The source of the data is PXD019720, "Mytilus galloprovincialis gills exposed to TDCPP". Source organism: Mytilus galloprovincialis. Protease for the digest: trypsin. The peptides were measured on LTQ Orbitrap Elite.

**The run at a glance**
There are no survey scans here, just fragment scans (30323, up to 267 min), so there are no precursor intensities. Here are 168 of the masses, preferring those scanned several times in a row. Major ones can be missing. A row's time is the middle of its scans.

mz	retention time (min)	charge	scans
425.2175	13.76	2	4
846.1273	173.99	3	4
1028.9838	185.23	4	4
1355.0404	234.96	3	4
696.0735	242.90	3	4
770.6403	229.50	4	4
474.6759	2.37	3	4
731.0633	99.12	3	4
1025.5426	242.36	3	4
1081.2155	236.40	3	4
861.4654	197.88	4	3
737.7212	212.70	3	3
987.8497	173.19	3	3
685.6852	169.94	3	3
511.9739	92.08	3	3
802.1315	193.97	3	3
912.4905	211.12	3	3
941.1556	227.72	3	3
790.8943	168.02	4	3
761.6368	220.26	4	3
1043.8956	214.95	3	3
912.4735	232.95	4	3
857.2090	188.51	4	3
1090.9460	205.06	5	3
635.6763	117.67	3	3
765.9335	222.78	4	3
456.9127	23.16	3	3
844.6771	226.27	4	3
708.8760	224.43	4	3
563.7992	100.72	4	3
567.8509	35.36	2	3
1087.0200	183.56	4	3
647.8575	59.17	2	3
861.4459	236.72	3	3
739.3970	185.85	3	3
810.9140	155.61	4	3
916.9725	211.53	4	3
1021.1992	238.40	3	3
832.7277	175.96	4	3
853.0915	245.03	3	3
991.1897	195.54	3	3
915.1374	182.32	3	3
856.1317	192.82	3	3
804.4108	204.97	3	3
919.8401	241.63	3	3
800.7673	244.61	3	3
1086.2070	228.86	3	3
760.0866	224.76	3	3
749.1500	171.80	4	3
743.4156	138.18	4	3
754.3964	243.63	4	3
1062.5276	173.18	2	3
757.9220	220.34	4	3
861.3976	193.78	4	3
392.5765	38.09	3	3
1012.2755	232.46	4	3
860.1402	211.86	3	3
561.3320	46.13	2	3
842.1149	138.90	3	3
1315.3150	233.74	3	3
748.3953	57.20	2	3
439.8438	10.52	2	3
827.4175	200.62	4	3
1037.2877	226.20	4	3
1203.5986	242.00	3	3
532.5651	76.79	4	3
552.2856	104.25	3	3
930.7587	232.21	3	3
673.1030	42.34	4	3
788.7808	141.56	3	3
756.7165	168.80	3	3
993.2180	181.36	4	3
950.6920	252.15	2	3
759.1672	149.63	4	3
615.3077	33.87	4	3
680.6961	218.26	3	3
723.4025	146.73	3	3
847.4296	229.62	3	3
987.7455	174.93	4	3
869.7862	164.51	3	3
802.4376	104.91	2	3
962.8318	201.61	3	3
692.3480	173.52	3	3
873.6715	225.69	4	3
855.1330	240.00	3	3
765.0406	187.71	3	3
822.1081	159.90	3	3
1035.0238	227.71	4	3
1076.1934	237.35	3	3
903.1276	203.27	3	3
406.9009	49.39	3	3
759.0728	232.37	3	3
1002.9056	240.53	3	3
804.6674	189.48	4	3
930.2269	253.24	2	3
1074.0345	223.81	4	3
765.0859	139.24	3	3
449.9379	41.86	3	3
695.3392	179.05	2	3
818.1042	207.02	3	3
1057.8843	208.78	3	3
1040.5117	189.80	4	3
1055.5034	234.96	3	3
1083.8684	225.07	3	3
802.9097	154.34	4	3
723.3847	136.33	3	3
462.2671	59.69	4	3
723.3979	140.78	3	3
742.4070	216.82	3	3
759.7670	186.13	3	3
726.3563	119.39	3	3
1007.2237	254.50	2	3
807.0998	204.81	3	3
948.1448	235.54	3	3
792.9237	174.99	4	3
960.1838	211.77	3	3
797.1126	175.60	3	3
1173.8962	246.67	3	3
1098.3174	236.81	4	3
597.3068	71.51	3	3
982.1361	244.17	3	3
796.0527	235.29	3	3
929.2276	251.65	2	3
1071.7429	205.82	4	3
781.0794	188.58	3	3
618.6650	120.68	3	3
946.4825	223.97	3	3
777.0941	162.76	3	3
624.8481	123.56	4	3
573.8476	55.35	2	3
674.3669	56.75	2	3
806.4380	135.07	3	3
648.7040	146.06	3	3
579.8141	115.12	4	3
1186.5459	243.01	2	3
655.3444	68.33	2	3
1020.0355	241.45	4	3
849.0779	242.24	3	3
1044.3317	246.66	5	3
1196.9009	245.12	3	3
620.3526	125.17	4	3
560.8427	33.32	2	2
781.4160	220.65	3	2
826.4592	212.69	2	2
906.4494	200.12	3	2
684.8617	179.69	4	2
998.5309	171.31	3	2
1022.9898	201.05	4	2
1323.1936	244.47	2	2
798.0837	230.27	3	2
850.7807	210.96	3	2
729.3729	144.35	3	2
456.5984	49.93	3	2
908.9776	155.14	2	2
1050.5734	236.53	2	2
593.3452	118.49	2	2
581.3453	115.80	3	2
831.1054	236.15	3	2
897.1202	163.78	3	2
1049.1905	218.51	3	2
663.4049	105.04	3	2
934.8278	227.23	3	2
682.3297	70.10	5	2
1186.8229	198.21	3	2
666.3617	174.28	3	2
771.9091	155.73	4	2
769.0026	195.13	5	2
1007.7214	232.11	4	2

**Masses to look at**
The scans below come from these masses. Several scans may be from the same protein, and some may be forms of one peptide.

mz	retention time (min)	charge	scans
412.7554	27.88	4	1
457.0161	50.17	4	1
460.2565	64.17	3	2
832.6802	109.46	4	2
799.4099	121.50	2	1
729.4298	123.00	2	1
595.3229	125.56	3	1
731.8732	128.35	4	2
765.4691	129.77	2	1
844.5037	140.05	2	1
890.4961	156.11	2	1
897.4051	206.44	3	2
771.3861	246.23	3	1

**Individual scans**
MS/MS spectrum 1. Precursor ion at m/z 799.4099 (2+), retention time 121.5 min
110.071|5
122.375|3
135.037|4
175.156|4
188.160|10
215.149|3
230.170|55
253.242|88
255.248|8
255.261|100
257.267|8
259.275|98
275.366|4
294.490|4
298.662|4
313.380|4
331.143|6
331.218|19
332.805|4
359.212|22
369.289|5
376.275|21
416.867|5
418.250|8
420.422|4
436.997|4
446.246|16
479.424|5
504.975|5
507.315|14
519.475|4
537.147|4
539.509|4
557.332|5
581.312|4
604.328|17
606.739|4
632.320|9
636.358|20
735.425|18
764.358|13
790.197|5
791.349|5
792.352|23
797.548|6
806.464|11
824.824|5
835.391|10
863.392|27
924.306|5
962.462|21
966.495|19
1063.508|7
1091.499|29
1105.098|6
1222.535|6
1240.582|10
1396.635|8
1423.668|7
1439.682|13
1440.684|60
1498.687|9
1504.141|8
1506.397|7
Proposed peptides:
#1 (tmt)-ESWC(cam)AVEMK(tmt), firm
From: Uncharacterized protein (MGAL_10B049574, A0A8B6FB64)
Peak identities:
| m/z | ion |
|---|---|
| 376.275 | y1 |
| 507.315 | y2 |
| 636.358 | y3 |
| 735.425 | y4 |
| 806.464 | y5 |
| 966.495 | y6 |
| 359.212 | b1 |
| 446.246 | b2 |
| 632.320 | b3 |
| 792.352 | b4 |
| 863.392 | b5 |
| 962.462 | b6 |
| 1091.499 | b7 |
| 1222.535 | b8 |
| 331.218 | a1 |
| 418.250 | a2 |
| 604.328 | a3 |
| 764.358 | a4 |
| 835.391 | a5 |
| 1063.508 | a7 |
| 331.143 | internal-C(cam)AV |
| 230.170 | intact tag |

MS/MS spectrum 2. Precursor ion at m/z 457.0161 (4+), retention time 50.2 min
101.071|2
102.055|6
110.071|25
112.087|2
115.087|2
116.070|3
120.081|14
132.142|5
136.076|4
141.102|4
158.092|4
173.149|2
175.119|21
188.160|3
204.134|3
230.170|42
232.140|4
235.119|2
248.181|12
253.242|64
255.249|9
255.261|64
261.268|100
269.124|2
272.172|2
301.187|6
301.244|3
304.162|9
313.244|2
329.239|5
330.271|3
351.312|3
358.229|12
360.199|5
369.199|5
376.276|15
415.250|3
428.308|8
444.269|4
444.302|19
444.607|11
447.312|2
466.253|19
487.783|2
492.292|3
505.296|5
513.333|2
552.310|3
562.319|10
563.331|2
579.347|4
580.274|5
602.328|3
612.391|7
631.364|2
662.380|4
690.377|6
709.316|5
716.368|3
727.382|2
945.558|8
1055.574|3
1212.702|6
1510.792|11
Proposed peptides:
#1 (tmt)-K(tmt)K(tmt)GDEFEER, fair
From: Bcl-2-like 1 (Apoptosis regulator Bcl-X) (MGAL_10B074872, A0A8B6DDB2), if the peptide is right
Peak identities:
| m/z | ion |
|---|---|
| 175.119 | y1 |
| 304.162 | y2 |
| 580.274 | y4 |
| 709.316 | y5 |
| 158.092 | y1-NH3 |
| 102.055 | imm E |
| 112.087 | imm R-NH3 |
| 120.081 | imm F |
| 230.170 | intact tag |

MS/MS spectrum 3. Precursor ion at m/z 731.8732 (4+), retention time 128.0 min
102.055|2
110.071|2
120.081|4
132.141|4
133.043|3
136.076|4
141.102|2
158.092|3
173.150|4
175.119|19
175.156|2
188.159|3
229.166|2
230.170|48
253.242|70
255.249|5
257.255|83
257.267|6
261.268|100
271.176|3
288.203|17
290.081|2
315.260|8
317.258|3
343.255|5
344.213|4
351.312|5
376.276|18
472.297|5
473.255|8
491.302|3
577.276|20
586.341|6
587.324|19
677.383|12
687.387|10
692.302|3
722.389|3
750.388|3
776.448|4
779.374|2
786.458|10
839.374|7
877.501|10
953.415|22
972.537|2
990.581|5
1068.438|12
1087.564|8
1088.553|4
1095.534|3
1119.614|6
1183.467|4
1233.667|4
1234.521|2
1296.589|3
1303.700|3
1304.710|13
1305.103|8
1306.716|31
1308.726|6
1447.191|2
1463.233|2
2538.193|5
Proposed peptides:
#1 (tmt)-LEDYK(tmt)NYK(tmt)DDNFDC(cam)ELR, firm
From: Heterogeneous nuclear ribonucleoprotein K (MGAL_10B008791, A0A8B6C7D8)
Peak identities:
| m/z | ion |
|---|---|
| 175.119 | y1 |
| 288.203 | y2 |
| 577.276 | y4 |
| 692.302 | y5 |
| 839.374 | y6 |
| 953.415 | y7 |
| 1068.438 | y8 |
| 1183.467 | y9 |
| 343.255 | b1 |
| 472.297 | b2 |
| 587.324 | b3 |
| 750.388 | b4 |
| 158.092 | y1-NH3 |
| 271.176 | y2-NH3 |
| 315.260 | a1 |
| 722.389 | a4 |
| 102.055 | imm E |
| 120.081 | imm F |
| 133.043 | imm C(cam) |
| 136.076 | imm Y |
| 230.170 | intact tag |
Probable co-eluting peptide: (tmt)-NELTVWDK(tmt)/2 at m/z 731.92, with y1 376.276, b2 473.255, y2 491.302, b3 586.341, y3 677.383, b4 687.387, y4 776.448, b5 786.458, y5 877.501, b6 972.537, y6 990.581, b7 1087.564

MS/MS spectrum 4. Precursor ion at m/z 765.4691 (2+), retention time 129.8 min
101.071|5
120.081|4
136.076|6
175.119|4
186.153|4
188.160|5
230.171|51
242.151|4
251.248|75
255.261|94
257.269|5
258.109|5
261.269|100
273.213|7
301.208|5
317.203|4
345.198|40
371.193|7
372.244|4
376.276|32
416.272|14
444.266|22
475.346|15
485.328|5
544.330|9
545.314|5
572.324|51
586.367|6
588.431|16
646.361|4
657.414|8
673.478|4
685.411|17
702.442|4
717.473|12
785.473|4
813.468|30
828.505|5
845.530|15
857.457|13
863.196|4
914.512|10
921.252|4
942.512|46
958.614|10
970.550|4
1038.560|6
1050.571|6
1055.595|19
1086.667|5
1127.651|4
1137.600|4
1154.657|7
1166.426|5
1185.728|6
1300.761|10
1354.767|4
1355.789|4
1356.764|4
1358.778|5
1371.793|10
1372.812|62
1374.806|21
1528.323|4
Proposed peptides:
#1 (tmt)-DVQLQEIVK(tmt), firm
From: Cilia- and flagella-associated protein 58 central coiled coil domain-containing protein (MGAL_10B020598, A0A8B6DMR2)
Peak identities:
| m/z | ion |
|---|---|
| 376.276 | y1 |
| 475.346 | y2 |
| 588.431 | y3 |
| 717.473 | y4 |
| 845.530 | y5 |
| 958.614 | y6 |
| 1086.667 | y7 |
| 345.198 | b1 |
| 444.266 | b2 |
| 572.324 | b3 |
| 685.411 | b4 |
| 813.468 | b5 |
| 942.512 | b6 |
| 1055.595 | b7 |
| 1154.657 | b8 |
| 828.505 | y5-NH3 |
| 1038.560 | b7-NH3 |
| 317.203 | a1 |
| 416.272 | a2 |
| 544.330 | a3 |
| 657.414 | a4 |
| 785.473 | a5 |
| 914.512 | a6 |
| 371.193 | internal-LQE |
| 101.071 | imm Q |
| 230.171 | intact tag |

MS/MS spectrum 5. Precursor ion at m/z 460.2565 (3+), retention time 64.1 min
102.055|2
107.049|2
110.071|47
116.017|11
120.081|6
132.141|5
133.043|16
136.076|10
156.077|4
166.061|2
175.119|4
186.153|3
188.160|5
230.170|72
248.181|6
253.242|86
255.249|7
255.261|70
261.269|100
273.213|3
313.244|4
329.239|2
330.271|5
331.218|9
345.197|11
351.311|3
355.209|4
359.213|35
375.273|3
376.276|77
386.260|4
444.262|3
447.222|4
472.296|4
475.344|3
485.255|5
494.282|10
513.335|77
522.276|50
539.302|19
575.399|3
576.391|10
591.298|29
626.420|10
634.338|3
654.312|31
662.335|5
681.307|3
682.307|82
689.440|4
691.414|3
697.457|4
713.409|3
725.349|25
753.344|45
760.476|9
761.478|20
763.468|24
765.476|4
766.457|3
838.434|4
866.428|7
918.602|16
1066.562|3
Proposed peptides:
#1 (tmt)-EYC(cam)AIHK(tmt), firm
From: Apolipoprotein (AM593_05069, A0A3L5TUH3)
Peak identities:
| m/z | ion |
|---|---|
| 376.276 | y1 |
| 513.335 | y2 |
| 626.420 | y3 |
| 697.457 | y4 |
| 359.213 | b1 |
| 522.276 | b2 |
| 682.307 | b3 |
| 753.344 | b4 |
| 866.428 | b5 |
| 331.218 | a1 |
| 494.282 | a2 |
| 654.312 | a3 |
| 725.349 | a4 |
| 838.434 | a5 |
| 102.055 | imm E |
| 110.071 | imm H |
| 133.043 | imm C(cam) |
| 136.076 | imm Y |
| 230.170 | intact tag |

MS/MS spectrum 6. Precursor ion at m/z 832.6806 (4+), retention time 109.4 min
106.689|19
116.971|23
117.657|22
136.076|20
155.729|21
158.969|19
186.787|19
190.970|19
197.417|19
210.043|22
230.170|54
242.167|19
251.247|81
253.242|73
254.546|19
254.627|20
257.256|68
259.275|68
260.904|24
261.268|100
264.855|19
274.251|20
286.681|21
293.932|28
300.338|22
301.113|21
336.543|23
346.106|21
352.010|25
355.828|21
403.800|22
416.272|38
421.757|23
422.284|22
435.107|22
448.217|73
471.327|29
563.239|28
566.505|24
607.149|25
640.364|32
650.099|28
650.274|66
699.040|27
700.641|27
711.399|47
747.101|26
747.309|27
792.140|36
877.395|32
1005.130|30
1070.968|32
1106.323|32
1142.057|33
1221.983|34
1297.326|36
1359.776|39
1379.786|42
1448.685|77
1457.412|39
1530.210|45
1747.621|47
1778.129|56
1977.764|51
Proposed peptides:
#1 (tmt)-VSHSAVVNGQADK(tmt)EPSLC(cam)INLSDEGSR, good
From: Microtubule-associated protein 1 (MGAL_10B001951, A0A8B6FCP0)
Peak identities:
| m/z | ion |
|---|---|
| 448.217 | y4 |
| 563.239 | y5 |
| 650.274 | y6 |
| 877.395 | y8 |
| 416.272 | b2 |
| 640.364 | b4 |
| 711.399 | b5 |
| 230.170 | intact tag |

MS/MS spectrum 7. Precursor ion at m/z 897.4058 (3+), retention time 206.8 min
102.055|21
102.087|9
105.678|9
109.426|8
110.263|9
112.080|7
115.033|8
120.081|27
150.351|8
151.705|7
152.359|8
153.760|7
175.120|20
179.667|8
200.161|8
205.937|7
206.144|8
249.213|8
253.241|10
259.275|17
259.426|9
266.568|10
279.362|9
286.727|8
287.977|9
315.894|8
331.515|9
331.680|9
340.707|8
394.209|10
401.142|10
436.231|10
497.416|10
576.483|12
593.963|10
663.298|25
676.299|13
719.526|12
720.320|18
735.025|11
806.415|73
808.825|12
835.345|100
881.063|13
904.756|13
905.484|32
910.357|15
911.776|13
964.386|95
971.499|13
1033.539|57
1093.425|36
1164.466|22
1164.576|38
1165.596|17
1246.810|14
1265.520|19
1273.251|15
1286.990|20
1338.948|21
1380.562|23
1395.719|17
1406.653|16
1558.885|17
Proposed peptides:
#1 (tmt)-GTC(cam)DGDEEATNFMQVIQENFR, firm
From: Tetraspanin (MGAL_10B063026, A0A8B6DN29)
Peak identities:
| m/z | ion |
|---|---|
| 175.120 | y1 |
| 436.231 | y3 |
| 806.415 | y6 |
| 905.484 | y7 |
| 1033.539 | y8 |
| 1164.576 | y9 |
| 663.298 | b4 |
| 720.320 | b5 |
| 835.345 | b6 |
| 964.386 | b7 |
| 1093.425 | b8 |
| 1164.466 | b9 |
| 1265.520 | b10 |
| 676.299 | y5-NH3 |
| 102.055 | imm E |
| 120.081 | imm F |

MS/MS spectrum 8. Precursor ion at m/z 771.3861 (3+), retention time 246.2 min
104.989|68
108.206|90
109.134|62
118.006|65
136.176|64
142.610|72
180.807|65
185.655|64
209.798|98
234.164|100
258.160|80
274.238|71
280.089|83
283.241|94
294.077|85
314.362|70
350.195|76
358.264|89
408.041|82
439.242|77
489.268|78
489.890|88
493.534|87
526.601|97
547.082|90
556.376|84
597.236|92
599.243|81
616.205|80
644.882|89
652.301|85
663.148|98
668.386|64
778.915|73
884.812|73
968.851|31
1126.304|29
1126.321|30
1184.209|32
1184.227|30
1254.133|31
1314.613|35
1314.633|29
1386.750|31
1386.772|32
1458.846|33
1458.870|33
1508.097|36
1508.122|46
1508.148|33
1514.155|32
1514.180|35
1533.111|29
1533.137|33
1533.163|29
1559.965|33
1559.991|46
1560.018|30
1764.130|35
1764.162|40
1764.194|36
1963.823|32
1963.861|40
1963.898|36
Proposed peptides: unknown

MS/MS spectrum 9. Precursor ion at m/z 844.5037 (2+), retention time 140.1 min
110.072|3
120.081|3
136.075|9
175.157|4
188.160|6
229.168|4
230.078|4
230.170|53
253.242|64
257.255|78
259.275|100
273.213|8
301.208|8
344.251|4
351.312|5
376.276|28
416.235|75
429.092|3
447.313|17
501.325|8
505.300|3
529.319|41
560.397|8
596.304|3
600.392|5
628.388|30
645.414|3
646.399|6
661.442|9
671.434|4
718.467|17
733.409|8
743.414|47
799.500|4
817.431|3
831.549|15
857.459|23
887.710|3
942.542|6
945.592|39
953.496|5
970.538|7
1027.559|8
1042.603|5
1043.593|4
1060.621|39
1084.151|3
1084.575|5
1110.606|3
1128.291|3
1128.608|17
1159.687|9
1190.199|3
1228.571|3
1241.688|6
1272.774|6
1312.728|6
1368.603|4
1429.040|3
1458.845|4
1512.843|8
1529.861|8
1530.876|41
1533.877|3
Proposed peptides:
#1 (tmt)-ADLVN(deam)NLGTIAK(tmt), firm
From: Heat shock protein 90 (hsp90-2, C0Z203)
Peak identities:
| m/z | ion |
|---|---|
| 376.276 | y1 |
| 447.313 | y2 |
| 560.397 | y3 |
| 661.442 | y4 |
| 718.467 | y5 |
| 831.549 | y6 |
| 945.592 | y7 |
| 1060.621 | y8 |
| 1159.687 | y9 |
| 1272.774 | y10 |
| 301.208 | b1 |
| 416.235 | b2 |
| 529.319 | b3 |
| 628.388 | b4 |
| 743.414 | b5 |
| 857.459 | b6 |
| 970.538 | b7 |
| 1027.559 | b8 |
| 1128.608 | b9 |
| 1241.688 | b10 |
| 1312.728 | b11 |
| 1042.603 | y8-H2O |
| 1043.593 | y8-NH3 |
| 1110.606 | b9-H2O |
| 273.213 | a1 |
| 501.325 | a3 |
| 600.392 | a4 |
| 942.542 | a7 |
| 230.078 | internal-N(deam)N |
| 230.170 | intact tag |

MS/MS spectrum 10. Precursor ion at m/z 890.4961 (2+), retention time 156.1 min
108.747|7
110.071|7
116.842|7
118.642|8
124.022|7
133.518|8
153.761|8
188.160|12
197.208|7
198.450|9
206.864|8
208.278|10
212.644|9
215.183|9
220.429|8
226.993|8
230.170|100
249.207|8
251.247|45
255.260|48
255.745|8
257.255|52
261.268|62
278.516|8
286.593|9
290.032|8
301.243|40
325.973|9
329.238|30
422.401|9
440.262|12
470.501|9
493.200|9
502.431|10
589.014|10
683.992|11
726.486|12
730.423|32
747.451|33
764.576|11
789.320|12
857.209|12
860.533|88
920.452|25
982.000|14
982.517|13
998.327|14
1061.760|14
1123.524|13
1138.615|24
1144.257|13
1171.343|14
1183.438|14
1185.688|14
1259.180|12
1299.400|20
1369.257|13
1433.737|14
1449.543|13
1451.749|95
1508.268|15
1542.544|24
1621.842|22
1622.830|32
Proposed peptides:
#1 (tmt)-VPTDYDLPPLPAPR, good
From: E3 ubiquitin-protein ligase CBL (MGAL_10B064569, A0A8B6DER6)
Peak identities:
| m/z | ion |
|---|---|
| 440.262 | y4 |
| 747.451 | y7 |
| 860.533 | y8 |
| 1138.615 | y10 |
| 1451.749 | y13 |
| 329.238 | b1 |
| 920.452 | b6 |
| 730.423 | y7-NH3 |
| 1433.737 | y13-H2O |
| 301.243 | a1 |
| 230.170 | intact tag |

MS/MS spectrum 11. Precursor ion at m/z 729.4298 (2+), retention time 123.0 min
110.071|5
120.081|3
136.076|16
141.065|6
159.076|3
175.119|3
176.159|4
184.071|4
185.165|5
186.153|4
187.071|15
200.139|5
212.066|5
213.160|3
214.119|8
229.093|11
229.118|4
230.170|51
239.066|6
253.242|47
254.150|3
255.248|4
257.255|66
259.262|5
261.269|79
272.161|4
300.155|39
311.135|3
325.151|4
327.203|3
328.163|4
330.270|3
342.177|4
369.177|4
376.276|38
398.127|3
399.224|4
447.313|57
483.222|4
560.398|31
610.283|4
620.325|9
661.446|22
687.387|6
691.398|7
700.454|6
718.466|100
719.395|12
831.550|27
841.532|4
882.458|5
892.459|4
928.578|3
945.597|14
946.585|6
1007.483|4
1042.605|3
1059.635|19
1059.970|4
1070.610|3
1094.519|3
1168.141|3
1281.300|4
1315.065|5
Relative to scan 9, the neutral mass is about 230.15 Da lighter. Shared peaks include that scan's y1, y2, y3, y4, y5, y6 and y7.
Proposed peptides:
#1 ADLVNNLGTIAK(tmt), firm
From: Heat shock protein 90 (hsp90-2, C0Z203)
Peak identities:
| m/z | ion |
|---|---|
| 376.276 | y1 |
| 447.313 | y2 |
| 560.398 | y3 |
| 661.446 | y4 |
| 718.466 | y5 |
| 831.550 | y6 |
| 945.597 | y7 |
| 1059.635 | y8 |
| 187.071 | b2 |
| 300.155 | b3 |
| 399.224 | b4 |
| 700.454 | y5-H2O |
| 1042.605 | y8-NH3 |
| 610.283 | b6-NH3 |
| 159.076 | a2 |
| 272.161 | a3 |
| 185.165 | internal-LV-CO |
| 213.160 | internal-LV |
| 214.119 | internal-VN |
| 229.093 | internal-NN |
| 229.118 | internal-DL |
| 327.203 | internal-LVN |
| 328.163 | internal-VNN |
| 342.177 | internal-NNL |
| 230.170 | intact tag |

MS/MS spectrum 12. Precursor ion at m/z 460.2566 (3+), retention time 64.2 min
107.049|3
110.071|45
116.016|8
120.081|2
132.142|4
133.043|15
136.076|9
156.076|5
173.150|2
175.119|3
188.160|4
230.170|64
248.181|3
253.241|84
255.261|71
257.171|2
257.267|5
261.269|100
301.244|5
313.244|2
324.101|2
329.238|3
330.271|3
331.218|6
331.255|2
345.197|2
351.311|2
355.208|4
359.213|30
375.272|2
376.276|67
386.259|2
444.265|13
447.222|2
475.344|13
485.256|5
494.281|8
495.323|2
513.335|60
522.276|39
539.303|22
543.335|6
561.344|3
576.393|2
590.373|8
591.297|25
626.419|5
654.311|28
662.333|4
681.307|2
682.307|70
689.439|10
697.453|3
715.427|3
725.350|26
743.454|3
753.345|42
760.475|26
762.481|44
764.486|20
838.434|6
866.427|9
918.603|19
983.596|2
Same precursor as scan 5 and at about the same time. Recurring here: scan 5's b2, b3, b4, b5, y1, y2, y3 and y4.
Proposed peptides:
#1 (tmt)-EYC(cam)AIHK(tmt), firm
From: Apolipoprotein (AM593_05069, A0A3L5TUH3)
Peak identities:
| m/z | ion |
|---|---|
| 376.276 | y1 |
| 513.335 | y2 |
| 257.171 | y2 2+ |
| 626.419 | y3 |
| 697.453 | y4 |
| 359.213 | b1 |
| 522.276 | b2 |
| 682.307 | b3 |
| 753.345 | b4 |
| 866.427 | b5 |
| 495.323 | y2-H2O |
| 331.218 | a1 |
| 494.281 | a2 |
| 654.311 | a3 |
| 725.350 | a4 |
| 838.434 | a5 |
| 110.071 | imm H |
| 133.043 | imm C(cam) |
| 136.076 | imm Y |
| 230.170 | intact tag |

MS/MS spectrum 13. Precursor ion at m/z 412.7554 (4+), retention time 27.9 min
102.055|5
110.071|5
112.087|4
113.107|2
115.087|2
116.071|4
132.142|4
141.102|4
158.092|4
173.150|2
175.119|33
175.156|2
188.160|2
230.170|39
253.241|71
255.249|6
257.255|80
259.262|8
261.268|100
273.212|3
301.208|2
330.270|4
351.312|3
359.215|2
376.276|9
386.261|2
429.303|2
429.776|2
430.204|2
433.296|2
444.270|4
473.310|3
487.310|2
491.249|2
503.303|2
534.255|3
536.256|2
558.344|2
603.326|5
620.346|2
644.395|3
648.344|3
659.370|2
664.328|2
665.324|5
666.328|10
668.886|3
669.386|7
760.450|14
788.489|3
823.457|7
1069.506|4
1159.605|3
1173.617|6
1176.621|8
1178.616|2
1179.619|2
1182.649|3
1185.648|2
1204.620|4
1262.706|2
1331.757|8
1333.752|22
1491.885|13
Proposed peptides:
#1 (tmt)-AK(tmt)AEEK(tmt)ER, good
From: Troponin I (MGAL_10B028656, A0A8B6HST1)
Peak identities:
| m/z | ion |
|---|---|
| 175.119 | y1 |
| 301.208 | b1 |
| 429.776 | b4 2+ |
| 158.092 | y1-NH3 |
| 644.395 | y3-NH3 |
| 273.212 | a1 |
| 102.055 | imm E |
| 112.087 | imm R-NH3 |
| 230.170 | intact tag |

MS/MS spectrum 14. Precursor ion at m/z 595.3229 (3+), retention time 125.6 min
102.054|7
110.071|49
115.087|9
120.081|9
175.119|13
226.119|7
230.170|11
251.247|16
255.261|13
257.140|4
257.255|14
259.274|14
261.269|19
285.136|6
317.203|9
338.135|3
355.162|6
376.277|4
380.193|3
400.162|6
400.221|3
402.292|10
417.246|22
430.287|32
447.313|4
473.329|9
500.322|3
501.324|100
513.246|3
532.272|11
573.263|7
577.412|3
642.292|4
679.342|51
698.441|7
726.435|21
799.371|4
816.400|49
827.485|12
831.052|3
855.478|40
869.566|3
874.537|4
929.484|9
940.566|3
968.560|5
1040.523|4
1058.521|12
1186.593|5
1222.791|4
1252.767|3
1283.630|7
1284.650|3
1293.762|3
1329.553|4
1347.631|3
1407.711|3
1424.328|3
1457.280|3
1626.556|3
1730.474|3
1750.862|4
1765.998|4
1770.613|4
Proposed peptides:
#1 (tmt)-SIAPQEIHFDIER, firm
From: Uncharacterized protein (MGAL_10B066432, A0A8B6E5X7)
Peak identities:
| m/z | ion |
|---|---|
| 175.119 | y1 |
| 417.246 | y3 |
| 532.272 | y4 |
| 679.342 | y5 |
| 816.400 | y6 |
| 929.484 | y7 |
| 1058.521 | y8 |
| 1186.593 | y9 |
| 1283.630 | y10 |
| 317.203 | b1 |
| 430.287 | b2 |
| 501.324 | b3 |
| 726.435 | b5 |
| 855.478 | b6 |
| 968.560 | b7 |
| 400.221 | y3-NH3 |
| 799.371 | y6-NH3 |
| 1040.523 | y8-H2O |
| 402.292 | a2 |
| 473.329 | a3 |
| 698.441 | a5 |
| 827.485 | a6 |
| 940.566 | a7 |
| 226.119 | internal-PQ |
| 257.140 | internal-HF-CO |
| 285.136 | internal-HF |
| 355.162 | internal-PQE |
| 380.193 | internal-EIH |
| 400.162 | internal-HFD |
| 513.246 | internal-IHFD |
| 102.054 | imm E |
| 110.071 | imm H |
| 120.081 | imm F |
| 230.170 | intact tag |

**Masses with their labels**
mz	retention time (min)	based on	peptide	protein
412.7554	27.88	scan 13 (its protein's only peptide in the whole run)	(tmt)-AK(tmt)AEEK(tmt)ER	Troponin I (A0A8B6HST1) (rests on one peptide)
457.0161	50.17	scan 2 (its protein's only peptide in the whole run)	(tmt)-K(tmt)K(tmt)GDEFEER (uncertain)	Bcl-2-like 1 (Apoptosis regulator Bcl-X) (A0A8B6DDB2), if the peptide is right (rests on one peptide)
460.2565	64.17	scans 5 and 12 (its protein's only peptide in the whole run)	(tmt)-EYC(cam)AIHK(tmt)	Apolipoprotein (A0A3L5TUH3) (rests on one peptide)
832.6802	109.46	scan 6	(tmt)-VSHSAVVNGQADK(tmt)EPSLC(cam)INLSDEGSR	Microtubule-associated protein 1 (A0A8B6FCP0)
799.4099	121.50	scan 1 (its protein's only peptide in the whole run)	(tmt)-ESWC(cam)AVEMK(tmt)	Uncharacterized protein (A0A8B6FB64) (rests on one peptide)
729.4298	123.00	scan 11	ADLVNNLGTIAK(tmt)	hsp90-2
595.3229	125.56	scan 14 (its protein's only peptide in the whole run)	(tmt)-SIAPQEIHFDIER	Uncharacterized protein (A0A8B6E5X7) (rests on one peptide)
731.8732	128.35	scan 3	(tmt)-LEDYK(tmt)NYK(tmt)DDNFDC(cam)ELR	Heterogeneous nuclear ribonucleoprotein K (A0A8B6C7D8)
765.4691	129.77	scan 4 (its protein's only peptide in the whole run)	(tmt)-DVQLQEIVK(tmt)	Cilia- and flagella-associated protein 58 central coiled coil domain-containing protein (A0A8B6DMR2) (rests on one peptide)
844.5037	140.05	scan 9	(tmt)-ADLVN(deam)NLGTIAK(tmt)	hsp90-2
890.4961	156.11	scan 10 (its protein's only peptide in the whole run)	(tmt)-VPTDYDLPPLPAPR	E3 ubiquitin-protein ligase CBL (A0A8B6DER6) (rests on one peptide)
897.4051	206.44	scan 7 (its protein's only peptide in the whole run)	(tmt)-GTC(cam)DGDEEATNFMQVIQENFR	Tetraspanin (A0A8B6DN29) (rests on one peptide)
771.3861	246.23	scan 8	unlabelled	-